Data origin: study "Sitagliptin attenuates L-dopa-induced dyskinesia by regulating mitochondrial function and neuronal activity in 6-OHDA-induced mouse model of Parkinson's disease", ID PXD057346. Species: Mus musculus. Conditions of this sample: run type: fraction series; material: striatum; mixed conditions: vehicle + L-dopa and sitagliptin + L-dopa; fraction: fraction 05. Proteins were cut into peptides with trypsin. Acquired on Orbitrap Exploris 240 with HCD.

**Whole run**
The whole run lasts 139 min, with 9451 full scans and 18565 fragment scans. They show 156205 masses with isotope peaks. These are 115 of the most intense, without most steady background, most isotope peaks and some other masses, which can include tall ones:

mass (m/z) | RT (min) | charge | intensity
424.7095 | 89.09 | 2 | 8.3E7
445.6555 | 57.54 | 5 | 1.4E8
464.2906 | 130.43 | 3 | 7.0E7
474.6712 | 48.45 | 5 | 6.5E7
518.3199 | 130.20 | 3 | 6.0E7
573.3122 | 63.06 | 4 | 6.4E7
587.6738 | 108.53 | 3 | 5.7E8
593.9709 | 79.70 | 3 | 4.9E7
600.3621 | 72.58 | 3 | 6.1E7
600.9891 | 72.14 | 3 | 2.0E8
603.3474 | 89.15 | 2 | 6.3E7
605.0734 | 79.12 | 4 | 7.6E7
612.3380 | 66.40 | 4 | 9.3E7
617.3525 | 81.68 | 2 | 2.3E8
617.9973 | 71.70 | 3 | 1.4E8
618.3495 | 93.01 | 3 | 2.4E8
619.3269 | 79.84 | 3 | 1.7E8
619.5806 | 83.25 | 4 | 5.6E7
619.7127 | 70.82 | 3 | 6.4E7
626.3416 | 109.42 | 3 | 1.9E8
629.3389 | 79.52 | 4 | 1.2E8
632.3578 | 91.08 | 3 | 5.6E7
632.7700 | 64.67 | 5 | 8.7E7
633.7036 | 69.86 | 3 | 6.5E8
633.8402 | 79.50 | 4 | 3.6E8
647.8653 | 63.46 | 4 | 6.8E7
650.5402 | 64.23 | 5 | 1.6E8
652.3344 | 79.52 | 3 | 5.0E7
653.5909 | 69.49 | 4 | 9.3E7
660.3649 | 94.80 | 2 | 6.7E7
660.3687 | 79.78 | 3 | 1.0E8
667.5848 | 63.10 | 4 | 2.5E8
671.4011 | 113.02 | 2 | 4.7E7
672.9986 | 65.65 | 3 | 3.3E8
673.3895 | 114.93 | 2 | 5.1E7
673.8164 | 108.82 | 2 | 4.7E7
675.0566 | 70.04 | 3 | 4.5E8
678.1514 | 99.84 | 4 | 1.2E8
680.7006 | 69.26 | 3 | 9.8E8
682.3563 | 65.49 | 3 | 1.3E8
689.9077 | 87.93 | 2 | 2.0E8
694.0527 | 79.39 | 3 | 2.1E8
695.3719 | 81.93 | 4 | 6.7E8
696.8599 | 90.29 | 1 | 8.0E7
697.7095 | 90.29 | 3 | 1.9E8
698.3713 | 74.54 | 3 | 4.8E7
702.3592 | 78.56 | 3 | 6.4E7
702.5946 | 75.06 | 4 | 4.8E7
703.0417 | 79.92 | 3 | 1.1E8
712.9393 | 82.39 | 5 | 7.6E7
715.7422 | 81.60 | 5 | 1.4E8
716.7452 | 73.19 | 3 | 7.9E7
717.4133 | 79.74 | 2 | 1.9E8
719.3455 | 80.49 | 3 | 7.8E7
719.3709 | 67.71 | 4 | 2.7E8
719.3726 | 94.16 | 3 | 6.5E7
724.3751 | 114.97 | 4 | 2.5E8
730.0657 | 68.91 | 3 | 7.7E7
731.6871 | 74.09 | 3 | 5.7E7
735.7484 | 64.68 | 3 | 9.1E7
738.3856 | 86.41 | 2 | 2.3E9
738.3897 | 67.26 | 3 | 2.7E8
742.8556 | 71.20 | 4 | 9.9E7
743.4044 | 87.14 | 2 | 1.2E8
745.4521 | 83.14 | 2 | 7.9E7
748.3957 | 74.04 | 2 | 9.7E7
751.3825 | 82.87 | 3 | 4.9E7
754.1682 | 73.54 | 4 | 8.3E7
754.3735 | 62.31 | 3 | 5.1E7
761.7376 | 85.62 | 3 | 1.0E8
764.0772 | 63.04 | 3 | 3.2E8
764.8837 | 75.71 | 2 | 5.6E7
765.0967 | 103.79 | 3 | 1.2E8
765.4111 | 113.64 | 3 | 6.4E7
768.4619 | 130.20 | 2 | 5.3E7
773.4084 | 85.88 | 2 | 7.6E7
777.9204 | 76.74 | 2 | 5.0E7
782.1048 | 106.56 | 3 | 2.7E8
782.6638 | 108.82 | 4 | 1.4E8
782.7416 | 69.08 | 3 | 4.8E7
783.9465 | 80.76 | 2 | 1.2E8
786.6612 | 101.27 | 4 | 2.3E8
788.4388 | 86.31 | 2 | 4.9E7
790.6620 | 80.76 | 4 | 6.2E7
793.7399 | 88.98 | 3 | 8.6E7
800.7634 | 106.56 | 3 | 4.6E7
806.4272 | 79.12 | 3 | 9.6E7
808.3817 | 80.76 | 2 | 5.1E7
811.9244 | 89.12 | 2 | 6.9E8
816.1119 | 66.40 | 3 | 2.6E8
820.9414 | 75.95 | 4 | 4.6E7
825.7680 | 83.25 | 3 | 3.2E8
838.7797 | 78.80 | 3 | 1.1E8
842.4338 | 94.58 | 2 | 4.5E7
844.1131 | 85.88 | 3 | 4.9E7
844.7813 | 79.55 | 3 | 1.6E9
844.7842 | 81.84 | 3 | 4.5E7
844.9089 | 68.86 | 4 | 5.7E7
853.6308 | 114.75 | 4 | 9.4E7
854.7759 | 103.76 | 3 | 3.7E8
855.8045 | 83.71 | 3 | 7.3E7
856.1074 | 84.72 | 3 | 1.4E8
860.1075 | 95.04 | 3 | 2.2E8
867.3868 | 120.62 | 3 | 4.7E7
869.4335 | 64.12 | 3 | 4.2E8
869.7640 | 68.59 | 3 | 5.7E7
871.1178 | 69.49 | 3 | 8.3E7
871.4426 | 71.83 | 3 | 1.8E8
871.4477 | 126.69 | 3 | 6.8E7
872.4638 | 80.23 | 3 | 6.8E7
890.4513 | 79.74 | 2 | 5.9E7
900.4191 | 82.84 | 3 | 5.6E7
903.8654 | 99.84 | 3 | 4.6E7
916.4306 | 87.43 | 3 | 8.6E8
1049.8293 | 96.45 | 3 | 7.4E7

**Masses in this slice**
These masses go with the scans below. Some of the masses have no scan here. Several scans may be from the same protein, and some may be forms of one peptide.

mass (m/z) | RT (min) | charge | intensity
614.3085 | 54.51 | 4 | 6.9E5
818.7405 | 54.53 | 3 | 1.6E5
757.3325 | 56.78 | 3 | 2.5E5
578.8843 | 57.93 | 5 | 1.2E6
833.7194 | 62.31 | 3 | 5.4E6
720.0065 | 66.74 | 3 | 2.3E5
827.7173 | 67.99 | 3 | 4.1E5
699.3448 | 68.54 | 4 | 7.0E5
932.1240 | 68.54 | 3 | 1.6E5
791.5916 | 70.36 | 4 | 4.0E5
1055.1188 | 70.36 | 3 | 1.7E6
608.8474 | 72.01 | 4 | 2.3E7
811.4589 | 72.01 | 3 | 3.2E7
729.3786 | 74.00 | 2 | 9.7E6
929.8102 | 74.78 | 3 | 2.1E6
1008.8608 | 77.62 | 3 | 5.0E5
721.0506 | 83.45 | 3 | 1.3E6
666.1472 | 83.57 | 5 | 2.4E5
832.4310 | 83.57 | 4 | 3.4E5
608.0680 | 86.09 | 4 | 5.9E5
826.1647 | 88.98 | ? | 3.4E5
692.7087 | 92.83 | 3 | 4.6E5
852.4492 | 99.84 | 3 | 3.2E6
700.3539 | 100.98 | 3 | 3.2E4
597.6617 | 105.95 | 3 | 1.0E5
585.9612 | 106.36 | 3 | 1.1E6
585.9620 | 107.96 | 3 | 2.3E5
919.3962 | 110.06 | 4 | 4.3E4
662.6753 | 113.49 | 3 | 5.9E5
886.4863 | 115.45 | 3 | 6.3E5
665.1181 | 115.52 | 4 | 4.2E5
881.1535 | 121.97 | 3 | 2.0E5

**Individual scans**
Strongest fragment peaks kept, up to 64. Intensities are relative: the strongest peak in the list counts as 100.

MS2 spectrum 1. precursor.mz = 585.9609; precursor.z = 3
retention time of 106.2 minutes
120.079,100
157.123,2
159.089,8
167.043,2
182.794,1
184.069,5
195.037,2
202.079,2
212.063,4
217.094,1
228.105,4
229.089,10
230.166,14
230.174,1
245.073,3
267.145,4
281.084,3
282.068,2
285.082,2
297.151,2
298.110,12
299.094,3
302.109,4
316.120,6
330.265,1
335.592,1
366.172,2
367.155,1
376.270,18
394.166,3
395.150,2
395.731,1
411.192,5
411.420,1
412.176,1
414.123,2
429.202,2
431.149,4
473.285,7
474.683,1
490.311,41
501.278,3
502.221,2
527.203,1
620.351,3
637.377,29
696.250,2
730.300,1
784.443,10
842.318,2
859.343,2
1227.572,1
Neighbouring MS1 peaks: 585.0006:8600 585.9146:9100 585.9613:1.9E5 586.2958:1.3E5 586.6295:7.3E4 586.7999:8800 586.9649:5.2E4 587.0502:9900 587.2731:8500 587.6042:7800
Proposed sequence: NNSIWDELFFNK[TMT6plex] (99%)
Protein: Long-chain-fatty-acid--CoA ligase 6 (Acsl6, Q91WC3)
Identified fragments: immonium F (120.079), immonium W (159.089), int(NS-H2O) (184.069), int(NS) (202.079), b2-NH3 (212.063), b2 (229.089), cleaved tag (230.166), int(DE) (245.073), b3-H2O (298.110), b3-NH3 (299.094), int(WD) (302.109), b3 (316.120), y1 (376.270), b4-H2O (411.192), b4-NH3 (412.176), b4 (429.202), int(WDE) (431.149), y2-NH3 (473.285), y2 (490.311), int(SIWD) (502.221), y3-NH3 (620.351), y3 (637.377), b6 (730.300), y4 (784.443), b7-NH3 (842.318), b7 (859.343)

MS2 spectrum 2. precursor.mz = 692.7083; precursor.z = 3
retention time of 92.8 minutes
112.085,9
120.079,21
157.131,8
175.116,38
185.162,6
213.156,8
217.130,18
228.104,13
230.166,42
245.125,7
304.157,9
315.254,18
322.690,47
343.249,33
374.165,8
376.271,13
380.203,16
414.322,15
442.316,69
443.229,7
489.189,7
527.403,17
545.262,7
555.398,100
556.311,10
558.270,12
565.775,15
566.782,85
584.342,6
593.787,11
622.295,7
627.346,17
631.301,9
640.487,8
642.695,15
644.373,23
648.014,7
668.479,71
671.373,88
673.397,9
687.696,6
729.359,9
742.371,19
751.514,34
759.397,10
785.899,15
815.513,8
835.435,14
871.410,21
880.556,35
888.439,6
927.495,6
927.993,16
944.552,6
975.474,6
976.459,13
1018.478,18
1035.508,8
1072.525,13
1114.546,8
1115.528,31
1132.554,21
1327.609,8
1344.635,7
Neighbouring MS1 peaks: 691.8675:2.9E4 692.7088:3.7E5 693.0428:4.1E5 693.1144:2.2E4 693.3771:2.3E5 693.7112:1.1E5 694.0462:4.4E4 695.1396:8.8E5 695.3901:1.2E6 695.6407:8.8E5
Proposed sequence: [TMT6plex]-LVILM[Oxidation]EPFEDALRER (99%)
Protein: Long-chain-fatty-acid--CoA ligase 6 (Acsl6, Q91WC3)
Identified fragments: immonium R-NH3 (112.085), immonium F (120.079), y1 (175.116), int(VI-CO) (185.162), int(VI) (213.156), int(PF-CO) (217.130), cleaved tag (230.166), int(PF) (245.125), y2 (304.157), a1 (315.254), y5++ (322.690), b1 (343.249), int(EPF) (374.165), y6++ (380.203), a2 (414.322), b2 (442.316), y3-NH3 (443.229), int(PFED) (489.189), a3 (527.403), b3 (555.398), y4-NH3 (556.311), y9-NH3++ (558.270), y9++ (566.782), y10-H2O++ (622.295), y5-NH3 (627.346), y10++ (631.301), a4 (640.487), y5 (644.373), b4 (668.479), precursor-CH4SO+++ (671.373), y6-NH3 (742.371), b5-CH4SO (751.514), y6 (759.397), b5 (815.513), y7-NH3 (871.410), b6-CH4SO (880.556), y7 (888.439), b6 (944.552), y8-NH3 (1018.478), y8 (1035.508), y9-H2O (1114.546), y9-NH3 (1115.528), y9 (1132.554), y11-CH4SO (1344.635)

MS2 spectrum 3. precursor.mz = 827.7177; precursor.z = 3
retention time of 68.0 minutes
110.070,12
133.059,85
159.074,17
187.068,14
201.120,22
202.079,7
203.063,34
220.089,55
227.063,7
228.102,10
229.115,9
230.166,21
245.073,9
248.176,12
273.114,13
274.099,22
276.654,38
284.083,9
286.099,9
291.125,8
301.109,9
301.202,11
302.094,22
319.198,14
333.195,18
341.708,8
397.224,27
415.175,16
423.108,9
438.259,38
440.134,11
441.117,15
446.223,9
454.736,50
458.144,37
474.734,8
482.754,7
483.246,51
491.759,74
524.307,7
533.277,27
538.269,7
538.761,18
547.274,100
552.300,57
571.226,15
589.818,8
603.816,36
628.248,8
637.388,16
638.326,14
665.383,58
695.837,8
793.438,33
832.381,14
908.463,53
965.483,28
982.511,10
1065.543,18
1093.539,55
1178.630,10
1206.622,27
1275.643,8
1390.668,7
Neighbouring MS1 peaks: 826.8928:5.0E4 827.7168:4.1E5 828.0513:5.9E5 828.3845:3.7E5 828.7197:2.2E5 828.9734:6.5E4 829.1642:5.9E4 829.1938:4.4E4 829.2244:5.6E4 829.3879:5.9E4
Proposed sequence: [TMT6plex]-AHNLQDGQLS[Dehydrated]DTGDLGEDIASN (85%)
Protein: Kinesin-like protein KIF21A (Kif21a, Q9QXL2)
Identified fragments: immonium H (110.070), y1 (133.059), int(TG) (159.074), int(GE) (187.068), int(DL-CO) (201.120), y2-H2O (202.079), y2-NH3 (203.063), y2 (220.089), int(ED-H2O) (227.063), int(DL) (229.115), cleaved tag (230.166), int(ED) (245.073), y3-H2O (273.114), y3-NH3 (274.099), b3++ (276.654), int(GED-H2O) (284.083), int(S[Dehydrated]DT) (286.099), y3 (291.125), int(QDG) (301.109), b1 (301.202), int(GED) (302.094), b4++ (333.195), b5++ (397.224), int(DLGE) (415.175), b2 (438.259), b6-NH3++ (446.223), b6++ (454.736), b7-NH3++ (474.734), b7++ (483.246), a3 (524.307), b8-H2O++ (538.269), b8-NH3++ (538.761), b8++ (547.274), b3 (552.300), b9++ (603.816), a4 (637.388), b10++ (638.326), b4 (665.383), b11++ (695.837), b5 (793.438), b14++ (832.381), b6 (908.463), b7 (965.483), a8 (1065.543), b8 (1093.539), a9 (1178.630), b9 (1206.622), b10 (1275.643), b11 (1390.668)

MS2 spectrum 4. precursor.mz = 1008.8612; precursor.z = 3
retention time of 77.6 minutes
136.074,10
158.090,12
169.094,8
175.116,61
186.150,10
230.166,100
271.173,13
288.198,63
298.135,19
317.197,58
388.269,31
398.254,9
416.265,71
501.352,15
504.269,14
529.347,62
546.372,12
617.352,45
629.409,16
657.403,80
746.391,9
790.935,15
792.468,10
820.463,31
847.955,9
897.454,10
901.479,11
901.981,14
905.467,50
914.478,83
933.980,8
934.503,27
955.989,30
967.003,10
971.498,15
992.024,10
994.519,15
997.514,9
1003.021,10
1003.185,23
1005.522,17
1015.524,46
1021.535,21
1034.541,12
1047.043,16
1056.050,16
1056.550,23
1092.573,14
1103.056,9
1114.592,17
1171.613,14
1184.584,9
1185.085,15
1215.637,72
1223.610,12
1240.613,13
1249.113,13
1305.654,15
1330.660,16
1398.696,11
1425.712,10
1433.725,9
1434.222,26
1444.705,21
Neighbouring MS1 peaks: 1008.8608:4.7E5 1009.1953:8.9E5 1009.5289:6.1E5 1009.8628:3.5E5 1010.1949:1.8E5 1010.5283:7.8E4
Proposed sequence: [TMT6plex]-SVLQYNSAMK[TMT6plex]NDTVTPAELSELR (99%)
Protein: Phosphatidylinositol 4-kinase alpha (Pi4ka, E9Q3L2)
Identified fragments: immonium Y (136.074), y1-NH3 (158.090), int(PA) (169.094), y1 (175.116), cleaved tag (230.166), y2-NH3 (271.173), y2 (288.198), int(PAE) (298.135), b1 (317.197), a2 (388.269), b2-H2O (398.254), b2 (416.265), a3 (501.352), y4 (504.269), b3 (529.347), y5 (617.352), a4 (629.409), b4 (657.403), y6 (746.391), b10++ (790.935), a5 (792.468), b5 (820.463), b11++ (847.955), y8-NH3 (897.454), y14++ (901.479), y14++ isotope (901.981), b12++ (905.467), y8 (914.478), b6 (934.503), b13++ (955.989), y15++ (967.003), y9-H2O (997.514), precursor-NH3+++ (1003.185), b14++ (1005.522), y9 (1015.524), b7 (1021.535), b15-H2O++ (1047.043), b15++ (1056.050), b15++ isotope (1056.550), b8 (1092.573), y18++ (1103.056), y10 (1114.592), y19++ (1184.584), y19++ isotope (1185.085), y11 (1215.637), b9 (1223.610), y12 (1330.660), y13 (1444.705)

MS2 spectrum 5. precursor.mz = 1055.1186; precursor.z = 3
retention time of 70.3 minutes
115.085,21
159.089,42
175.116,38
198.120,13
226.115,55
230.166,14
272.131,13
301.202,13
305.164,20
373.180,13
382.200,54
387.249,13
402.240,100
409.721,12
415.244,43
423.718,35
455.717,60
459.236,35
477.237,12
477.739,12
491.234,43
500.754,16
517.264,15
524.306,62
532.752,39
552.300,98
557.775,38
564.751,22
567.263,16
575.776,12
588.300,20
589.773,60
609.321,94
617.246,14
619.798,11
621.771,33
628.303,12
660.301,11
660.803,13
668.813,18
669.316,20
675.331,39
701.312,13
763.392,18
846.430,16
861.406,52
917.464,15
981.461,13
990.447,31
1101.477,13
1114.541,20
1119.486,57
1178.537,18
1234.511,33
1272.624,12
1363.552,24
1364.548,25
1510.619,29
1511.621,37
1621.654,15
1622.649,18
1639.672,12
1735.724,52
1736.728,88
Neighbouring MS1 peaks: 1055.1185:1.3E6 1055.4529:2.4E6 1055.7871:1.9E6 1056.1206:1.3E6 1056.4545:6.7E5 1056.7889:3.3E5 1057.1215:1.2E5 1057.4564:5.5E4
Proposed sequence: [TMT6plex]-ANHGPGM[Oxidation]AM[Oxidation]NWPQFEDEEWSADLNR (99%)
Protein: Protein kinase C and casein kinase substrate in neurons 2 (Pacsin2, A0A338P6P7)
Identified fragments: immonium W (159.089), y1 (175.116), int(PQ-CO) (198.120), int(PQ) (226.115), cleaved tag (230.166), y2-NH3 (272.131), b1 (301.202), b4++ (305.164), int(PQF) (373.180), b6++ (382.200), a2 (387.249), y3 (402.240), b2 (415.244), b7++ (455.717), b8++ (491.234), y4 (517.264), a3 (524.306), b3 (552.300), b9++ (564.751), y5 (588.300), b4 (609.321), int(PQFED) (617.246), b10++ (621.771), y6 (675.331), b6 (763.392), b7-CH4SO (846.430), y7 (861.406), b8-CH4SO (917.464), b8 (981.461), y8 (990.447), y9-H2O (1101.477), y9 (1119.486), b10-CH4SO (1178.537), y10 (1234.511), y11 (1363.552), y11 isotope (1364.548), y12 (1510.619), y12 isotope (1511.621), y13-NH3 (1621.654), y13-NH3 isotope (1622.649), y14 (1735.724), y14 isotope (1736.728)

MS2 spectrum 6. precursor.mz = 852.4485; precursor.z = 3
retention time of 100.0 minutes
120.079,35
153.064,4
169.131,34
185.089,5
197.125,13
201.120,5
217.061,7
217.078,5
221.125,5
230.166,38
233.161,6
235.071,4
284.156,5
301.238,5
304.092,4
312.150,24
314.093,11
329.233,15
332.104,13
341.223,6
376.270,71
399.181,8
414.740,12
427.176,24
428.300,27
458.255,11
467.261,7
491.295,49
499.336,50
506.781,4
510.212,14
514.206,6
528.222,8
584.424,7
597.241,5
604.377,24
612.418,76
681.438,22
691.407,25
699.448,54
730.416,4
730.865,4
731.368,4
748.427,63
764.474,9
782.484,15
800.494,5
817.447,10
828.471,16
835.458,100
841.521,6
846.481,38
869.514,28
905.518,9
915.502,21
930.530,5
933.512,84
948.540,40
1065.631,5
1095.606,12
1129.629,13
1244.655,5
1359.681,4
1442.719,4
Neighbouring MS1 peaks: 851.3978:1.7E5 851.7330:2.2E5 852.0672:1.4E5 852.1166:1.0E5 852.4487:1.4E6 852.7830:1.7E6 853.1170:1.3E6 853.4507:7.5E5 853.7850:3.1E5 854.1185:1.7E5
Proposed sequence: [TMT6plex]-VVALSM[Oxidation]SPVDDTFISGSLDK[TMT6plex] (99%)
Protein: WD repeat-containing protein 82 (Wdr82, Q8BFQ4)
Identified fragments: immonium F (120.079), int(PV-CO) (169.131), int(SP) (185.089), int(PV) (197.125), int(LS) (201.120), int(SM[Oxidation]-H2O) (217.061), int(DT) (217.078), cleaved tag (230.166), int(SM[Oxidation]) (235.071), int(SPV) (284.156), a1 (301.238), int(PVD) (312.150), int(DDT-H2O) (314.093), b1 (329.233), int(DDT) (332.104), y1 (376.270), int(SPVD) (399.181), int(PVDD) (427.176), b2 (428.300), y2 (491.295), b3 (499.336), int(PVDDT) (528.222), a4 (584.424), y3 (604.377), b4 (612.418), b5-H2O (681.438), y4 (691.407), b5 (699.448), y5-H2O (730.416), y5 (748.427), b6-CH4SO (782.484), y6-H2O (817.447), b6-H2O (828.471), y6 (835.458), b6 (846.481), b7-CH4SO (869.514), a7 (905.518), b7-H2O (915.502), y7-H2O (930.530), b7 (933.512), y7 (948.540), b9-CH4SO (1065.631), y8 (1095.606), b9 (1129.629), b10 (1244.655), b11 (1359.681), b12-H2O (1442.719)

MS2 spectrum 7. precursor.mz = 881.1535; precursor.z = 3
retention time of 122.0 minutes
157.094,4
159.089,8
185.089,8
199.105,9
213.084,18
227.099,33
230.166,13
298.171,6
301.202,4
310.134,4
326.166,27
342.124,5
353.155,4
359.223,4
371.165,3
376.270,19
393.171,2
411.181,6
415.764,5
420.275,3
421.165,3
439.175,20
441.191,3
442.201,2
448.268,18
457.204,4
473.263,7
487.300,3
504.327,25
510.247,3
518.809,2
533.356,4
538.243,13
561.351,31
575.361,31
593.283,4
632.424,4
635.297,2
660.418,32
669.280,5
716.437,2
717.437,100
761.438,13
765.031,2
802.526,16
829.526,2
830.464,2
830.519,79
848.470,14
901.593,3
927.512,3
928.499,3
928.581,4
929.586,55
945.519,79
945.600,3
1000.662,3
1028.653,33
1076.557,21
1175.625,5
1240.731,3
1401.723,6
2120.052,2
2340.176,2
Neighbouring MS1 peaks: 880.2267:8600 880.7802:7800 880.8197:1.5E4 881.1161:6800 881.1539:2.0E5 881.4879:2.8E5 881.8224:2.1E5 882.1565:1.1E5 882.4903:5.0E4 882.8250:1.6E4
Proposed sequence: [TMT6plex]-AFLVGIVVPDPEVMPSWAQK[TMT6plex] (99%)
Protein: Long-chain-fatty-acid--CoA ligase 6 (Acsl6, Q91WC3)
Identified fragments: int(VG) (157.094), immonium W (159.089), int(PS) (185.089), int(PE-CO) (199.105), int(PD) (213.084), int(PE) (227.099), cleaved tag (230.166), b1 (301.202), int(PDP) (310.134), int(PEV) (326.166), int(DPE) (342.124), int(PSW-H2O) (353.155), int(PSW) (371.165), y1 (376.270), a2 (420.275), int(PDPE) (439.175), int(DPEV) (441.191), int(PSWA) (442.201), b2 (448.268), int(PEVM) (457.204), y6++ (473.263), y2-NH3 (487.300), y2 (504.327), a3 (533.356), int(PDPEV) (538.243), b3 (561.351), y3 (575.361), a4 (632.424), b4 (660.418), int(PDPEVM) (669.280), b5 (717.437), y4 (761.438), a6 (802.526), y5-H2O (830.464), b6 (830.519), y5 (848.470), a7 (901.593), y6-H2O (927.512), y6-NH3 (928.499), b7 (929.586), y6 (945.519), a8 (1000.662), b8 (1028.653), y7 (1076.557), y8 (1175.625), b10 (1240.731), y10 (1401.723)

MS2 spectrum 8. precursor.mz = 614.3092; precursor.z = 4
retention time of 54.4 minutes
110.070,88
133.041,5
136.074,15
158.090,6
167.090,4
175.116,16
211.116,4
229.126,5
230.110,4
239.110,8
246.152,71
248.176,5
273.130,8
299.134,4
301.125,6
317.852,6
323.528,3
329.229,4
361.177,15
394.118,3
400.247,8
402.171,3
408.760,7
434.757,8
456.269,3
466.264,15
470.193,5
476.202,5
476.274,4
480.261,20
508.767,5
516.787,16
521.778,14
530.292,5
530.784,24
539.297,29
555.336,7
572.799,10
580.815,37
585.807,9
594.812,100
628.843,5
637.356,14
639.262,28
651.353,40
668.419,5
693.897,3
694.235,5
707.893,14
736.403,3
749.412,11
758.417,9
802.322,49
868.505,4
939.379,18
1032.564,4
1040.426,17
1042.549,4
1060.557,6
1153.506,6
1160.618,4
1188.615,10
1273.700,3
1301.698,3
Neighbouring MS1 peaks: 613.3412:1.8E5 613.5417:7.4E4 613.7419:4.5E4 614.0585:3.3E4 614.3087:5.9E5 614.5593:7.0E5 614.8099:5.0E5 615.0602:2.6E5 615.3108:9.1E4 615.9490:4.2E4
Proposed sequence: [TMT6plex]-RSVIGGC[Carbamidomethyl]TQLLTHYYDDAR (99%)
Protein: Long-chain-fatty-acid--CoA ligase 6 (Acsl6, Q91WC3)
Identified fragments: immonium H (110.070), immonium C(cam) (133.041), immonium Y (136.074), y1-NH3 (158.090), y1 (175.116), int(TH-CO) (211.116), y2-NH3 (229.126), int(TQ) (230.110), int(TH) (239.110), y2 (246.152), int(HY-CO) (273.130), int(HY) (301.125), y3 (361.177), int(YDD) (394.118), b6++ (400.247), int(THY) (402.171), b2-NH3 (456.269), y7++ (470.193), y4 (476.202), b7++ (480.261), b8-H2O++ (521.778), b8++ (530.784), b3-NH3 (555.336), b9-H2O++ (585.807), b9++ (594.812), y5 (639.262), b10++ (651.353), b4-NH3 (668.419), b11++ (707.893), b12-H2O++ (749.412), b12++ (758.417), y6 (802.322), y7 (939.379), a8 (1032.564), y8 (1040.426), b8-H2O (1042.549), b8 (1060.557), y9 (1153.506), a9 (1160.618), b9 (1188.615), a10 (1273.700), b10 (1301.698)

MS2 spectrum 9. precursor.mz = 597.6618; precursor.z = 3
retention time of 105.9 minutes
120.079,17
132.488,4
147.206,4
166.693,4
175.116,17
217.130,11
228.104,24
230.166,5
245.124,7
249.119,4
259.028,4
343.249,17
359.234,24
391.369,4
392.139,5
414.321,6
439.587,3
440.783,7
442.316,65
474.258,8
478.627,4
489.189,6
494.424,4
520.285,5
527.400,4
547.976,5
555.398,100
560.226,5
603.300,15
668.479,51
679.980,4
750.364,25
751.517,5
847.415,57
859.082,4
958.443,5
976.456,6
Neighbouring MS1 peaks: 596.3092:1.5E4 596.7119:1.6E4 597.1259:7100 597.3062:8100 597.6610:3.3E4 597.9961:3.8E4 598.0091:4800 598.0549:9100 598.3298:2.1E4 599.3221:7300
Against scan 2, the neutral mass is about 285.14 Da lighter. The peaks in common include scan 2's b1, b2, b3, b4 and y1. Shifted by that mass: that scan's y5 to 359.234 (y3 here), y6 to 474.258 (y4 here), y7 to 603.300 (y5 here), y8 to 750.364 (y6 here), y9 to 847.415 (y7 here).
Proposed sequence: [TMT6plex]-LVILM[Oxidation]EPFEDALR (99%)
Protein: Long-chain-fatty-acid--CoA ligase 6 (Acsl6, Q91WC3)
Identified fragments: immonium F (120.079), y1 (175.116), int(PF-CO) (217.130), cleaved tag (230.166), int(PF) (245.124), b1 (343.249), y3 (359.234), int(FED) (392.139), a2 (414.321), b2 (442.316), y4 (474.258), int(PFED) (489.189), a3 (527.400), b3 (555.398), int(PFEDA) (560.226), y5 (603.300), b4 (668.479), y6 (750.364), b5-CH4SO (751.517), y7 (847.415), y8-H2O (958.443), y8 (976.456)

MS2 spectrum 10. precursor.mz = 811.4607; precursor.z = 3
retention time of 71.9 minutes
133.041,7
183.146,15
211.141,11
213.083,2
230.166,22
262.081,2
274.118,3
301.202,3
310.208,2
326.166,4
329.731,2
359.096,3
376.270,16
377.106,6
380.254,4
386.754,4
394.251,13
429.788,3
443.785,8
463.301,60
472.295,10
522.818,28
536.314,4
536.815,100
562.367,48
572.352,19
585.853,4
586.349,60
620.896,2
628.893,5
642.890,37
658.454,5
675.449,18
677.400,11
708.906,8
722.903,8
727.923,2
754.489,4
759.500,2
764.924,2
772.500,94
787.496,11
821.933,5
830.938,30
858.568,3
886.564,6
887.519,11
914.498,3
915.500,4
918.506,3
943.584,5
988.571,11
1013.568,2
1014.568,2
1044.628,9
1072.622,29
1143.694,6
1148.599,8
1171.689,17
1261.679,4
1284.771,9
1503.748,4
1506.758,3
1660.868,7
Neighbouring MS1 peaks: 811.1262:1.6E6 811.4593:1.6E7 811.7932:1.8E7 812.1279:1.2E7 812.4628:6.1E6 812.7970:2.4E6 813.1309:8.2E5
Proposed sequence: [TMT6plex]-AK[TMT6plex]EVGEVLC[Carbamidomethyl]TDPLVSK[TMT6plex] (99%)
Protein: Succinate-semialdehyde dehydrogenase, mitochondrial (Aldh5a1, Q8BWF0)
Identified fragments: immonium C(cam) (133.041), int(PL-CO) (183.146), int(PL) (211.141), int(DP) (213.083), cleaved tag (230.166), int(C[Carbamidomethyl]T) (262.081), int(LC[Carbamidomethyl]) (274.118), b1 (301.202), int(PLV) (310.208), int(DPL) (326.166), b2++ (329.731), int(C[Carbamidomethyl]TD-H2O) (359.096), y1 (376.270), int(C[Carbamidomethyl]TD) (377.106), y5++ (386.754), b3++ (394.251), b4++ (443.785), y2 (463.301), b5++ (472.295), b6++ (536.815), y3 (562.367), b7++ (586.349), b8++ (642.890), b2 (658.454), y4 (675.449), b9++ (722.903), y5-H2O (754.489), a3 (759.500), y5 (772.500), b3 (787.496), b11-H2O++ (821.933), b11++ (830.938), a4 (858.568), b4 (886.564), y6 (887.519), b5 (943.584), y7 (988.571), a6 (1044.628), b6 (1072.622), a7 (1143.694), y8 (1148.599), b7 (1171.689), y9 (1261.679), b8 (1284.771), b11 (1660.868)

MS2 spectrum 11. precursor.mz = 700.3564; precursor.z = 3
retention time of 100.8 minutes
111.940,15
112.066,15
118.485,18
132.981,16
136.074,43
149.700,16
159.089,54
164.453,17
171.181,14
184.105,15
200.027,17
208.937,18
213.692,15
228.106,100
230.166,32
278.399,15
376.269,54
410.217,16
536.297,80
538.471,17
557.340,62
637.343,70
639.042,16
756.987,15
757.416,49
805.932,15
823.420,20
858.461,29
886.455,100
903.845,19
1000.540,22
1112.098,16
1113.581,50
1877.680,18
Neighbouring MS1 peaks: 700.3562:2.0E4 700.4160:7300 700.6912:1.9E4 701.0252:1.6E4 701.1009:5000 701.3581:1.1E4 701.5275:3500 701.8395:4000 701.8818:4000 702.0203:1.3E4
Proposed sequence: [TMT6plex]-LVDAEELNYWTC[Carbamidomethyl]K[TMT6plex] (99%)
Protein: Long-chain-fatty-acid--CoA ligase 6 (Acsl6, Q91WC3)
Identified fragments: immonium Y (136.074), immonium W (159.089), cleaved tag (230.166), y1 (376.269), y2 (536.297), b3 (557.340), y3 (637.343), b5 (757.416), y4 (823.420), a6 (858.461), b6 (886.455), b8 (1113.581)

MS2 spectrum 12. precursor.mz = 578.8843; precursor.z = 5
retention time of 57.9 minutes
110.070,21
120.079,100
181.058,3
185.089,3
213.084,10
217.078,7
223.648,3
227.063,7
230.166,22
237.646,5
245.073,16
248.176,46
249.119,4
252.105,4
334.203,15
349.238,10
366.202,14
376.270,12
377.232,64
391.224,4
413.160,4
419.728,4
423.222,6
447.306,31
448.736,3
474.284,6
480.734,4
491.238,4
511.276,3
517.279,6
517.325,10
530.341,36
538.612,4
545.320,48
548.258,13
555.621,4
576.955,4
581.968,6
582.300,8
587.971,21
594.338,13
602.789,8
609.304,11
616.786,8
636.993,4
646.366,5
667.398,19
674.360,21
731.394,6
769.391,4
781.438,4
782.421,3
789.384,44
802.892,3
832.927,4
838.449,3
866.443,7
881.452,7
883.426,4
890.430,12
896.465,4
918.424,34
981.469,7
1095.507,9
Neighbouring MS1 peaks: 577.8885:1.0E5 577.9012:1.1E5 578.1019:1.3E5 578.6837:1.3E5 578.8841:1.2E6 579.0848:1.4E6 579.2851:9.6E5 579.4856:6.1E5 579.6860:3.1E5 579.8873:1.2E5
Proposed sequence: no reliable match

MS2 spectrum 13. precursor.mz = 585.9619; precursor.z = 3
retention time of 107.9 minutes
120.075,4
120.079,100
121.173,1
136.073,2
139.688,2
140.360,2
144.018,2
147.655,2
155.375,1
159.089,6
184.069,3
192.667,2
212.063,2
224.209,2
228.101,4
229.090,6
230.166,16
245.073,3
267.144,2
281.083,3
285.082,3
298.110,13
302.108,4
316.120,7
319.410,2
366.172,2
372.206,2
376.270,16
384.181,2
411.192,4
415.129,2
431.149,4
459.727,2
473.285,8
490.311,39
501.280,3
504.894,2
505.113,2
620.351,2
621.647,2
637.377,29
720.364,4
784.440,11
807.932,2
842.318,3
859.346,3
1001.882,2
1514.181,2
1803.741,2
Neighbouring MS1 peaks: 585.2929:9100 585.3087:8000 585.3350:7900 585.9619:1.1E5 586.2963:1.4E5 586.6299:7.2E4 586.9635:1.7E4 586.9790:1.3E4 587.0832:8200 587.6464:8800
The same precursor as scan 1, but 2 min later. The peaks in common include that scan's b2, b3, b7, y1, y2, y3 and y4.
Proposed sequence: NNSIWDELFFNK[TMT6plex] (99%)
Protein: Long-chain-fatty-acid--CoA ligase 6 (Acsl6, Q91WC3)
Identified fragments: immonium F (120.079), immonium W (159.089), b2-NH3 (212.063), b2 (229.090), cleaved tag (230.166), int(DE) (245.073), b3-H2O (298.110), int(WD) (302.108), b3 (316.120), y1 (376.270), b4-H2O (411.192), int(WDE) (431.149), y2-NH3 (473.285), y2 (490.311), y3-NH3 (620.351), y3 (637.377), y4 (784.440), b7-NH3 (842.318), b7 (859.346)

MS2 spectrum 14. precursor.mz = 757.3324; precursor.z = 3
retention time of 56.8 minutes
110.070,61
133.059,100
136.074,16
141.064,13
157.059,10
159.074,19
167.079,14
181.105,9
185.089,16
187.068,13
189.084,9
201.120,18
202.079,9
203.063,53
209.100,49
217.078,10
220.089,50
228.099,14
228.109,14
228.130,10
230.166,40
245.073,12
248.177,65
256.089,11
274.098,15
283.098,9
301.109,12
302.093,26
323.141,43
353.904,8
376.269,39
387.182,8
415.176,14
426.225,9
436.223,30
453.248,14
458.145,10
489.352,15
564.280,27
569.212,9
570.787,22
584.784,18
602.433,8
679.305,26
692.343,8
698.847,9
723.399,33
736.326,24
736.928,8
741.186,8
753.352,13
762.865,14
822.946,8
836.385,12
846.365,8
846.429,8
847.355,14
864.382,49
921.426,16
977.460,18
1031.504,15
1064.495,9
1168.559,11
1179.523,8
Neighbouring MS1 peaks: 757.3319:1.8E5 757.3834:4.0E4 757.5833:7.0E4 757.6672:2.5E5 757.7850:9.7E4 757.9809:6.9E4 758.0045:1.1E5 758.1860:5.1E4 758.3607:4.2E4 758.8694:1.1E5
Relative to scan 3, this peptide measures about 211.16 Da lighter. Shared peaks include that scan's y1 and y2. Moved by the same mass: scan 3's b10 to 1064.495, b11 to 1179.523.
Proposed sequence: AHNLQDGQLSDTGDLGEDIASN (99%)
Protein: Kinesin-like protein KIF21A (Kif21a, Q9QXL2)
Identified fragments: immonium H (110.070), y1 (133.059), int(TG-H2O) (141.064), int(TG) (159.074), a2 (181.105), int(GE) (187.068), int(DT-CO) (189.084), int(LS) (201.120), y2-H2O (202.079), y2-NH3 (203.063), b2 (209.100), int(DT) (217.078), y2 (220.089), int(NL) (228.130), int(ED) (245.073), y3-NH3 (274.098), int(QDG) (301.109), int(GED) (302.093), b3 (323.141), y4-NH3 (387.182), int(DLGE) (415.176), b4 (436.223), b5 (564.280), b6 (679.305), b7 (736.326), a8 (836.385), b8-H2O (846.365), b8-NH3 (847.355), b8 (864.382), b9 (977.460), b10 (1064.495), b11 (1179.523)

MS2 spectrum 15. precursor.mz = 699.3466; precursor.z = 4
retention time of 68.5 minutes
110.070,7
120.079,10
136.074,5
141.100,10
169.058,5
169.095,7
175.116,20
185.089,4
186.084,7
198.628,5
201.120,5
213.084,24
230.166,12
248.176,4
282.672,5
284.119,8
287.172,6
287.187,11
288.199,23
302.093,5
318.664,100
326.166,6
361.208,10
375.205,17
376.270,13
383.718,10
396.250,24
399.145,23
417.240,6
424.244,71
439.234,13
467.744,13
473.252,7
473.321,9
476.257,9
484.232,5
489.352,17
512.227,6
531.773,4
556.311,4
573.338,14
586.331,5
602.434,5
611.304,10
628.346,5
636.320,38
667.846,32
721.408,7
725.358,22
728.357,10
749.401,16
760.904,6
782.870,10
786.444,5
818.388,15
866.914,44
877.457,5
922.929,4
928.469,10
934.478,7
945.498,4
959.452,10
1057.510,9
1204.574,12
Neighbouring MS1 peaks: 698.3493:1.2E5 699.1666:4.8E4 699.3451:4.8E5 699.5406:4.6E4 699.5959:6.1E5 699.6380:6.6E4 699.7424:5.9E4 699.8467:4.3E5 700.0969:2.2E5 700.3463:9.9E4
Proposed sequence: [TMT6plex]-GHPDLQGQPADDIFESIGDRELR (99%)
Protein: Protein ERGIC-53 (Lman1, Q9D0F3)
Identified fragments: immonium H (110.070), immonium F (120.079), int(PA-CO) (141.100), int(PA) (169.095), y1 (175.116), int(PD-CO) (185.089), int(QG) (186.084), int(SI) (201.120), int(PD) (213.084), cleaved tag (230.166), int(PAD) (284.119), y4++ (287.172), b1 (287.187), y2 (288.199), int(ADD) (302.093), b4++ (318.664), int(PDL) (326.166), b5++ (375.205), a2 (396.250), int(PADD) (399.145), y3 (417.240), b2 (424.244), b6++ (439.234), b7++ (467.744), y8++ (473.252), int(PADDI) (512.227), b8++ (531.773), y4-NH3 (556.311), y4 (573.338), y10++ (611.304), b4 (636.320), y11++ (667.846), a5 (721.408), y12++ (725.358), y6-NH3 (728.357), b5 (749.401), y13++ (782.870), y14++ (818.388), y15++ (866.914), b6 (877.457), y8-NH3 (928.469), b7 (934.478), y8 (945.498), y17++ (959.452), y9-NH3 (1057.510), y10-NH3 (1204.574)

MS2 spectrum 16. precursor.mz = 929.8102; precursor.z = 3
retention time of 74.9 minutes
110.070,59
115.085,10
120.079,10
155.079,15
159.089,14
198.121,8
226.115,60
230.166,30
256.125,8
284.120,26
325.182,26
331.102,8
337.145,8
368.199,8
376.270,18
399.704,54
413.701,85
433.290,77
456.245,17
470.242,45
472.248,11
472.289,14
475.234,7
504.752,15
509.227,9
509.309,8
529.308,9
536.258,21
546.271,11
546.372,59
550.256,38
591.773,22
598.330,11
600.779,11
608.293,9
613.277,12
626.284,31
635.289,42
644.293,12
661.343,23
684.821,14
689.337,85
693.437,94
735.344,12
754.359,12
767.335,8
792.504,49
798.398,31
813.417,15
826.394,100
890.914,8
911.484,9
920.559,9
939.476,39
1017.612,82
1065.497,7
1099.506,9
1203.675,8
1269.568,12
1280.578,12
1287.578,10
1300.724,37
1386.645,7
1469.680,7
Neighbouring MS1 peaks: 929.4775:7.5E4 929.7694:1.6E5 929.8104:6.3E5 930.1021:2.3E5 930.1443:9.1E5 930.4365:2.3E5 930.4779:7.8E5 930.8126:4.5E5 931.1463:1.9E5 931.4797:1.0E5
Proposed sequence: [TMT6plex]-IEGC[Carbamidomethyl]HIC[Carbamidomethyl]TSVTPGEPQVFLGK[TMT6plex] (99%)
Protein: Kinesin-like protein KIF21A (Kif21a, Q9QXL2)
Identified fragments: immonium H (110.070), immonium F (120.079), int(PG) (155.079), int(PQ-CO) (198.121), int(PQ) (226.115), cleaved tag (230.166), int(TPG) (256.125), int(PGE) (284.120), int(PQV) (325.182), y1 (376.270), b5++ (413.701), y2 (433.290), b6++ (470.242), int(PQVF) (472.248), b2 (472.289), int(PGEPQ) (509.227), y7++ (509.309), b3 (529.308), y3 (546.372), b7++ (550.256), b8-H2O++ (591.773), b8++ (600.779), int(PGEPQV) (608.293), b9-H2O++ (635.289), b9++ (644.293), a4 (661.343), b10-H2O++ (684.821), b4 (689.337), y4 (693.437), b11-H2O++ (735.344), y5 (792.504), a5 (798.398), b5 (826.394), a6 (911.484), y6 (920.559), b6 (939.476), y7 (1017.612), b7 (1099.506), y9 (1203.675), b9-H2O (1269.568), b9 (1287.578), y10 (1300.724), b10 (1386.645), b11-H2O (1469.680)

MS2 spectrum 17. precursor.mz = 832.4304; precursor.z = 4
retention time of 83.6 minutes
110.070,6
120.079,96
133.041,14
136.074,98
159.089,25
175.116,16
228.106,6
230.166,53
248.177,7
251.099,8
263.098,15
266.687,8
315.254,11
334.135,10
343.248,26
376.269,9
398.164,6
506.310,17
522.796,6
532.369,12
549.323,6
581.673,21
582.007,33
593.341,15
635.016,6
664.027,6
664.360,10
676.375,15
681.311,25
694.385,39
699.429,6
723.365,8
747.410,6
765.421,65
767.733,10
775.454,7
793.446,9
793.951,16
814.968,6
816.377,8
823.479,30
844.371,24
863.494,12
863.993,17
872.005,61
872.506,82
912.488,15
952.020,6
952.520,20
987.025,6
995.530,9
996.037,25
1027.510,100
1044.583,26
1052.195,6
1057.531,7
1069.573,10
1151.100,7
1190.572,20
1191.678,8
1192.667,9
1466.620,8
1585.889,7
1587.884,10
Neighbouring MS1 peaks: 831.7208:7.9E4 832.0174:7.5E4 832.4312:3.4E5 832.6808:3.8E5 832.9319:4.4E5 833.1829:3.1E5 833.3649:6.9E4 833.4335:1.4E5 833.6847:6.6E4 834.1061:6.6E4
Proposed sequence: [TMT6plex]-IYSTAFDYFSC[Carbamidomethyl]PPK[TMT6plex]FPTQGEK[TMT6plex]R (99%)
Protein: Phosphatidylinositol 4-kinase alpha (Pi4ka, E9Q3L2)
Identified fragments: immonium F (120.079), immonium C(cam) (133.041), immonium Y (136.074), y1 (175.116), cleaved tag (230.166), int(YS) (251.099), int(FD) (263.098), y2++ (266.687), a1 (315.254), int(AFD) (334.135), b1 (343.248), int(YFS) (398.164), b2 (506.310), y7++ (522.796), y2 (532.369), y10+++ (549.323), y11+++ (581.673), y11+++ isotope (582.007), b3 (593.341), y12+++ (635.016), y13+++ (664.027), y13+++ isotope (664.360), b4-H2O (676.375), b4 (694.385), int(PPK[TMT6plex]F) (699.429), b5-H2O (747.410), b5 (765.421), y10-NH3++ (814.968), y10++ (823.479), y11-NH3++ (863.494), y11-NH3++ isotope (863.993), y11++ (872.005), y11++ isotope (872.506), b6 (912.488), y12++ (952.020), y13-NH3++ (987.025), y13++ (995.530), b7 (1027.510), y7 (1044.583), b8 (1190.572)

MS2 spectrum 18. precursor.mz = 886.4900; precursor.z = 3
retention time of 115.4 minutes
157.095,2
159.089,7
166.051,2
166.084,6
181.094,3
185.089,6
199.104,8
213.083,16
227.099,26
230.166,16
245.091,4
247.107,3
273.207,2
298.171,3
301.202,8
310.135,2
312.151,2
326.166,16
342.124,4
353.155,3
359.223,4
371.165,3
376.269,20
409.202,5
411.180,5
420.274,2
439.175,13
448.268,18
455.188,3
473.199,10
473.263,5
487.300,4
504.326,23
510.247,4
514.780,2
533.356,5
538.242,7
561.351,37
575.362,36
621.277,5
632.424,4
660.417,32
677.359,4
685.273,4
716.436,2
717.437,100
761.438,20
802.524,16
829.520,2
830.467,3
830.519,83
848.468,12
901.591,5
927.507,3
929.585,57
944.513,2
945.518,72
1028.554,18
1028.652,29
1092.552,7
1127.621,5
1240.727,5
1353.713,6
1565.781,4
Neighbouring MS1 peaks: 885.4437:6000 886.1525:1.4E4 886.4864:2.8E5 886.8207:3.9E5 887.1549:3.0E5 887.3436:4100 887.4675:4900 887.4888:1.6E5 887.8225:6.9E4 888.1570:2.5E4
Against scan 7, the neutral mass is about 16.01 Da heavier. Recurring here: that scan's b10, y1, y2, y3, y4, y5, y6 and y6++. Moved by the same mass: scan 7's y7 to 1092.552.
Proposed sequence: [TMT6plex]-AFLVGIVVPDPEVM[Oxidation]PSWAQK[TMT6plex] (90%)
Protein: Long-chain-fatty-acid--CoA ligase 6 (Acsl6, Q91WC3)
Identified fragments: int(VG) (157.095), immonium W (159.089), int(PS) (185.089), int(PE-CO) (199.104), int(PD) (213.083), int(PE) (227.099), cleaved tag (230.166), int(M[Oxidation]P) (245.091), int(VM[Oxidation]) (247.107), a1 (273.207), b1 (301.202), int(PDP) (310.135), int(VPD) (312.151), int(PEV) (326.166), int(DPE) (342.124), int(PSW-H2O) (353.155), int(PSW) (371.165), y1 (376.269), int(VPDP) (409.202), a2 (420.274), int(PDPE) (439.175), b2 (448.268), int(PEVM[Oxidation]) (473.199), y6++ (473.263), y2-NH3 (487.300), y2 (504.326), a3 (533.356), int(PDPEV) (538.242), b3 (561.351), y3 (575.362), a4 (632.424), b4 (660.417), int(PDPEVM[Oxidation]) (685.273), b5 (717.437), y4 (761.438), a6 (802.524), b6 (830.519), y5 (848.468), a7 (901.591), y6-H2O (927.507), b7 (929.585), y6 (945.518), y7-CH4SO (1028.554), b8 (1028.652), y7 (1092.552), y8-CH4SO (1127.621), b10 (1240.727), y10-CH4SO (1353.713), y12-CH4SO (1565.781)

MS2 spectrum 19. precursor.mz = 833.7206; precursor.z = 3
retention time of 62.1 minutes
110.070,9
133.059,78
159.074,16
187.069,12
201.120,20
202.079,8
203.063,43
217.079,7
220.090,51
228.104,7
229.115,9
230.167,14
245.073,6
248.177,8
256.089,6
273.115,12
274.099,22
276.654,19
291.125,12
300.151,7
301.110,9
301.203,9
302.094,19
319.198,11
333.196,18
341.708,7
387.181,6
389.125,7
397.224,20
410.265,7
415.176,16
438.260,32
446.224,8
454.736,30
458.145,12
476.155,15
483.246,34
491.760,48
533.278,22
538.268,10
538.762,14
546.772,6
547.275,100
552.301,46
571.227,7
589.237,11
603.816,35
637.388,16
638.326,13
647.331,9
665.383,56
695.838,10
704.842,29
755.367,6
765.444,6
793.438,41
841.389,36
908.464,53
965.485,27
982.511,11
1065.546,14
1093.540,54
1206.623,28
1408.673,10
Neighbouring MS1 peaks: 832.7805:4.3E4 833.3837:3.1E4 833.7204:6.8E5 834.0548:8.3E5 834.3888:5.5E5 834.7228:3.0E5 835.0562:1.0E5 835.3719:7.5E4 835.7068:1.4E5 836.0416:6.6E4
Compared with scan 14, the neutral mass is about 229.16 Da heavier. The peaks in common include scan 14's y1 and y2. Moved by the same mass: that scan's b2 to 438.260, b3 to 552.301, b4 to 665.383, b5 to 793.438, b6 to 908.464.
Proposed sequence: [TMT6plex]-AHNLQDGQLSDTGDLGEDIASN (99%)
Protein: Kinesin-like protein KIF21A (Kif21a, Q9QXL2)
Identified fragments: immonium H (110.070), y1 (133.059), int(TG) (159.074), int(GE) (187.069), int(LS) (201.120), y2-H2O (202.079), y2-NH3 (203.063), int(DT) (217.079), y2 (220.090), int(DL) (229.115), cleaved tag (230.167), int(ED) (245.073), y3-H2O (273.115), y3-NH3 (274.099), b3++ (276.654), y3 (291.125), int(LGE) (300.151), int(QDG) (301.110), b1 (301.203), int(GED) (302.094), b4++ (333.196), y4-NH3 (387.181), int(DTGD) (389.125), b5++ (397.224), a2 (410.265), int(DLGE) (415.176), b2 (438.260), b6-NH3++ (446.224), b6++ (454.736), b7++ (483.246), b8-H2O++ (538.268), b8-NH3++ (538.762), b8++ (547.275), b3 (552.301), b9++ (603.816), a4 (637.388), b10-H2O++ (638.326), b10++ (647.331), b4 (665.383), b11-H2O++ (695.838), b11++ (704.842), b12++ (755.367), a5 (765.444), b5 (793.438), b14++ (841.389), b6 (908.464), b7 (965.485), a8 (1065.546), b8 (1093.540), b9 (1206.623), b11 (1408.673)

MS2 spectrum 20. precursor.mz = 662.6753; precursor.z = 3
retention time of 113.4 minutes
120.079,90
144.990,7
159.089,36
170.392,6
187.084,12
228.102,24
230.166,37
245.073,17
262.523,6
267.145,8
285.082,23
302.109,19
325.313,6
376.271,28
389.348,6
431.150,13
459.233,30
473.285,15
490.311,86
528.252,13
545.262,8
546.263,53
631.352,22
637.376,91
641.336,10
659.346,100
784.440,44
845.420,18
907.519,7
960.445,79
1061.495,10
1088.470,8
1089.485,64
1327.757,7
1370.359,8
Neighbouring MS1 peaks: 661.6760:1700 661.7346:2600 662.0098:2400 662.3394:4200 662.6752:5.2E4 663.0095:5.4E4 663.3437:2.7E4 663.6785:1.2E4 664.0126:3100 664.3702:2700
Compared with scan 13, the neutral mass is about 230.14 Da heavier. Shared peaks include that scan's y1, y2, y3 and y4. Moved by the same mass: scan 13's b2 to 459.233, b3 to 546.263, b7 to 1089.485.
Proposed sequence: [TMT6plex]-N[Deamidated]NSIWDELFFNK[TMT6plex] (55%); else [TMT6plex]-NN[Deamidated]SIWDELFFNK[TMT6plex] (45%)
Protein: Long-chain-fatty-acid--CoA ligase 6 (Acsl6, Q91WC3)
Identified fragments, taking the likeliest candidate: immonium F (120.079), immonium W (159.089), cleaved tag (230.166), int(DE) (245.073), int(WD) (302.109), y1 (376.271), int(WDE) (431.150), b2 (459.233), y2-NH3 (473.285), y2 (490.311), b3-H2O (528.252), b3 (546.263), a4 (631.352), y3 (637.376), b4-H2O (641.336), b4 (659.346), y4 (784.440), b5 (845.420), b6 (960.445), a7 (1061.495), b7 (1089.485)

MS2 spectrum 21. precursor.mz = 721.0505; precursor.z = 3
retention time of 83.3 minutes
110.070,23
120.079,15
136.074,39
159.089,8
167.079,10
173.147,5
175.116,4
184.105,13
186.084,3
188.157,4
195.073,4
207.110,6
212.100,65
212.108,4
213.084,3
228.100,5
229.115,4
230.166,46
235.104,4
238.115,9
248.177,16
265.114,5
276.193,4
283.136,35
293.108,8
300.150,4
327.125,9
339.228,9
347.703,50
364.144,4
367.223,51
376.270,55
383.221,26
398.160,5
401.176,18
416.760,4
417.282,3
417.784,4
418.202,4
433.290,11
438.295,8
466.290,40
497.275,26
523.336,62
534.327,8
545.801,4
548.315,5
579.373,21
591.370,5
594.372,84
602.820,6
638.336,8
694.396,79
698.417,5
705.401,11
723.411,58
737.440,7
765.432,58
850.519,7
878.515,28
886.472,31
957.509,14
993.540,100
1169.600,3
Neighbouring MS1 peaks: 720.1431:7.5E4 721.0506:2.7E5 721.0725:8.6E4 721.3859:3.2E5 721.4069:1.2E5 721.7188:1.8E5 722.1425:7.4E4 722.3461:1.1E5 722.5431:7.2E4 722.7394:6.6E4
Proposed sequence: [TMT6plex]-HVLDALDPNAYEAFK[TMT6plex] (99%)
Protein: DNA ligase 3 (Lig3, P97386)
Identified fragments: immonium H (110.070), immonium F (120.079), immonium Y (136.074), int(PN-CO) (184.105), int(NA) (186.084), int(AY-CO) (207.110), int(PN) (212.100), int(DP) (213.084), int(LD) (229.115), cleaved tag (230.166), int(AY) (235.104), int(YE-CO) (265.114), int(PNA) (283.136), int(YE) (293.108), int(LDA) (300.150), int(DPN) (327.125), a1 (339.228), b4++ (347.703), int(AYE) (364.144), b1 (367.223), y1 (376.270), b5++ (383.221), int(DPNA) (398.160), a2 (438.295), b2 (466.290), b7++ (497.275), y2 (523.336), b8++ (545.801), b3 (579.373), y3 (594.372), b9++ (602.820), b10++ (638.336), b4 (694.396), y4-H2O (705.401), y4 (723.411), a5 (737.440), b5 (765.432), a6 (850.519), b6 (878.515), y5 (886.472), y6 (957.509), b7 (993.540)

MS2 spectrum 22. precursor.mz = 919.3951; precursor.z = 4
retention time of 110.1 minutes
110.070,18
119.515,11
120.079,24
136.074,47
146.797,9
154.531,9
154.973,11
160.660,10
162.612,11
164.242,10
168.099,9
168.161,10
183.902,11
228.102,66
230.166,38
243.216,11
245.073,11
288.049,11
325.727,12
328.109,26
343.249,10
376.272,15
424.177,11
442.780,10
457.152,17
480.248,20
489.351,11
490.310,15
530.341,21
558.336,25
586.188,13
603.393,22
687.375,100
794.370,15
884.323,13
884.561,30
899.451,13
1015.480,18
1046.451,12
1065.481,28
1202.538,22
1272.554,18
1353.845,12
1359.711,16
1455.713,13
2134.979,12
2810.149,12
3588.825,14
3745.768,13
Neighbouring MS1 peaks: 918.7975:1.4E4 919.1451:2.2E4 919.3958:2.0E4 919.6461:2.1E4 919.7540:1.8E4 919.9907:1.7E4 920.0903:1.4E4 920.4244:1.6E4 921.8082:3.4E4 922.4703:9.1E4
Proposed sequence: unassigned

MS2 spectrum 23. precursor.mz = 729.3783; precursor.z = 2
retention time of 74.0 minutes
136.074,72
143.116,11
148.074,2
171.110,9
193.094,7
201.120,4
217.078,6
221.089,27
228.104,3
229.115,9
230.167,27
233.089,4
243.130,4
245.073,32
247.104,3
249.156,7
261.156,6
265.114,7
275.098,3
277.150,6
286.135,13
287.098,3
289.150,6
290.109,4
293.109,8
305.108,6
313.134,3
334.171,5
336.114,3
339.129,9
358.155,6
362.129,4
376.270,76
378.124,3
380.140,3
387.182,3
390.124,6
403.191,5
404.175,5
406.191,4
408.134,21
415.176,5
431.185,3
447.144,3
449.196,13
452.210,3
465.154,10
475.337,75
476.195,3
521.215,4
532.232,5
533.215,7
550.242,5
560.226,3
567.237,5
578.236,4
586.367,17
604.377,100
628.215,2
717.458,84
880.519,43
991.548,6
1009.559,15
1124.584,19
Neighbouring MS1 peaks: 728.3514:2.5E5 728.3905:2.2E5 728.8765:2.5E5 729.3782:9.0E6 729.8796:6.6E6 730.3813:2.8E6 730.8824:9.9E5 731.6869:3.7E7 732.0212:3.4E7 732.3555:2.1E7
Proposed sequence: YGIDEYLEVK[TMT6plex] (99%)
Protein: Succinate-semialdehyde dehydrogenase, mitochondrial (Aldh5a1, Q8BWF0)
Identified fragments: immonium Y (136.074), int(GI-CO) (143.116), int(GI) (171.110), a2 (193.094), int(ID-CO) (201.120), int(DE-CO) (217.078), b2 (221.089), int(ID) (229.115), cleaved tag (230.167), int(LE) (243.130), int(DE) (245.073), int(YL-CO) (249.156), int(EY-CO) (265.114), int(EY-H2O) (275.098), int(YL) (277.150), int(GID) (286.135), int(EY) (293.109), b3 (334.171), int(IDE) (358.155), y1 (376.270), int(DEY-H2O) (390.124), int(EYL) (406.191), int(DEY) (408.134), int(GIDE) (415.176), b4-H2O (431.185), b4 (449.196), y2 (475.337), int(IDEY) (521.215), a5 (550.242), b5-H2O (560.226), b5 (578.236), y3-H2O (586.367), y3 (604.377), y4 (717.458), y5 (880.519), y6-H2O (991.548), y6 (1009.559), y7 (1124.584)

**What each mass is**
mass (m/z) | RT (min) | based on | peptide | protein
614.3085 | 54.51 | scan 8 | [TMT6plex]-RSVIGGC[Carbamidomethyl]TQLLTHYYDDAR | Acsl6
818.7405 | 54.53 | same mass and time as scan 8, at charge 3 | [TMT6plex]-RSVIGGC[Carbamidomethyl]TQLLTHYYDDAR | Acsl6
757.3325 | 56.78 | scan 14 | AHNLQDGQLSDTGDLGEDIASN | Kif21a
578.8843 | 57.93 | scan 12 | unassigned | -
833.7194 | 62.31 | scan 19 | [TMT6plex]-AHNLQDGQLSDTGDLGEDIASN | Kif21a
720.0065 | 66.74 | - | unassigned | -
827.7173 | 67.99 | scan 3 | [TMT6plex]-AHNLQDGQLS[Dehydrated]DTGDLGEDIASN | Kif21a
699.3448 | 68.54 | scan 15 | [TMT6plex]-GHPDLQGQPADDIFESIGDRELR | Lman1
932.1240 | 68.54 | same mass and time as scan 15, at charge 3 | [TMT6plex]-GHPDLQGQPADDIFESIGDRELR | Lman1
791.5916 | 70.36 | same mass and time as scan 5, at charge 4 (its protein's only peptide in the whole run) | [TMT6plex]-ANHGPGM[Oxidation]AM[Oxidation]NWPQFEDEEWSADLNR | Pacsin2 (rests on one peptide)
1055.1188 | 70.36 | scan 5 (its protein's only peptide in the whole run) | [TMT6plex]-ANHGPGM[Oxidation]AM[Oxidation]NWPQFEDEEWSADLNR | Pacsin2 (rests on one peptide)
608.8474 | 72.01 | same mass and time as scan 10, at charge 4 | [TMT6plex]-AK[TMT6plex]EVGEVLC[Carbamidomethyl]TDPLVSK[TMT6plex] | Aldh5a1
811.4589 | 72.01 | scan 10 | [TMT6plex]-AK[TMT6plex]EVGEVLC[Carbamidomethyl]TDPLVSK[TMT6plex] | Aldh5a1
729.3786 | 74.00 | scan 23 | YGIDEYLEVK[TMT6plex] | Aldh5a1
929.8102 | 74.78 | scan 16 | [TMT6plex]-IEGC[Carbamidomethyl]HIC[Carbamidomethyl]TSVTPGEPQVFLGK[TMT6plex] | Kif21a
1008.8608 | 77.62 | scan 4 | [TMT6plex]-SVLQYNSAMK[TMT6plex]NDTVTPAELSELR | Pi4ka
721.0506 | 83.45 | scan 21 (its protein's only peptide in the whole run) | [TMT6plex]-HVLDALDPNAYEAFK[TMT6plex] | Lig3 (rests on one peptide)
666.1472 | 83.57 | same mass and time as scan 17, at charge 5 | [TMT6plex]-IYSTAFDYFSC[Carbamidomethyl]PPK[TMT6plex]FPTQGEK[TMT6plex]R | Pi4ka
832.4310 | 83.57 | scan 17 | [TMT6plex]-IYSTAFDYFSC[Carbamidomethyl]PPK[TMT6plex]FPTQGEK[TMT6plex]R | Pi4ka
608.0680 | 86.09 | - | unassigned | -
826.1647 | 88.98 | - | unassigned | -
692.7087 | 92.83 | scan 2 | [TMT6plex]-LVILM[Oxidation]EPFEDALRER | Acsl6
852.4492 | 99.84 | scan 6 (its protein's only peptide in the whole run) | [TMT6plex]-VVALSM[Oxidation]SPVDDTFISGSLDK[TMT6plex] | Wdr82 (rests on one peptide)
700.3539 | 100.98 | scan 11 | [TMT6plex]-LVDAEELNYWTC[Carbamidomethyl]K[TMT6plex] | Acsl6
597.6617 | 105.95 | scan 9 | [TMT6plex]-LVILM[Oxidation]EPFEDALR | Acsl6
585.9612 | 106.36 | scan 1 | NNSIWDELFFNK[TMT6plex] | Acsl6
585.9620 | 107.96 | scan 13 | NNSIWDELFFNK[TMT6plex] | Acsl6
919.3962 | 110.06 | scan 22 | unassigned | -
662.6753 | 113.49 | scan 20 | [TMT6plex]-N[Deamidated]NSIWDELFFNK[TMT6plex] (site uncertain) | Acsl6
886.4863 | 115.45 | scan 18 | [TMT6plex]-AFLVGIVVPDPEVM[Oxidation]PSWAQK[TMT6plex] | Acsl6
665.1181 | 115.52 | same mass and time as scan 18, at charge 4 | [TMT6plex]-AFLVGIVVPDPEVM[Oxidation]PSWAQK[TMT6plex] | Acsl6
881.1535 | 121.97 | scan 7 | [TMT6plex]-AFLVGIVVPDPEVMPSWAQK[TMT6plex] | Acsl6

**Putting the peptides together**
- Scans 1, 2, 7, 8, 9, 11, 13, 18 and 20: 6 peptides of Long-chain-fatty-acid--CoA ligase 6 (Acsl6, Q91WC3). These scans cover residues 72-90, 223-237, 408-419, 491-503 and 595-614 of its 697 residues.
- Scans 3, 14, 16 and 19: 2 peptides of Kinesin-like protein KIF21A (Kif21a, Q9QXL2). These scans cover residues 25-45 and 1651-1672 of its 1672 residues.
- Scans 4 and 17: 2 peptides of Phosphatidylinositol 4-kinase alpha (Pi4ka, E9Q3L2). These scans cover residues 846-868 and 1381-1402 of its 2105 residues.
- Scans 10 and 23: 2 peptides of Succinate-semialdehyde dehydrogenase, mitochondrial (Aldh5a1, Q8BWF0). These scans cover residues 252-267 and 507-516 of its 523 residues.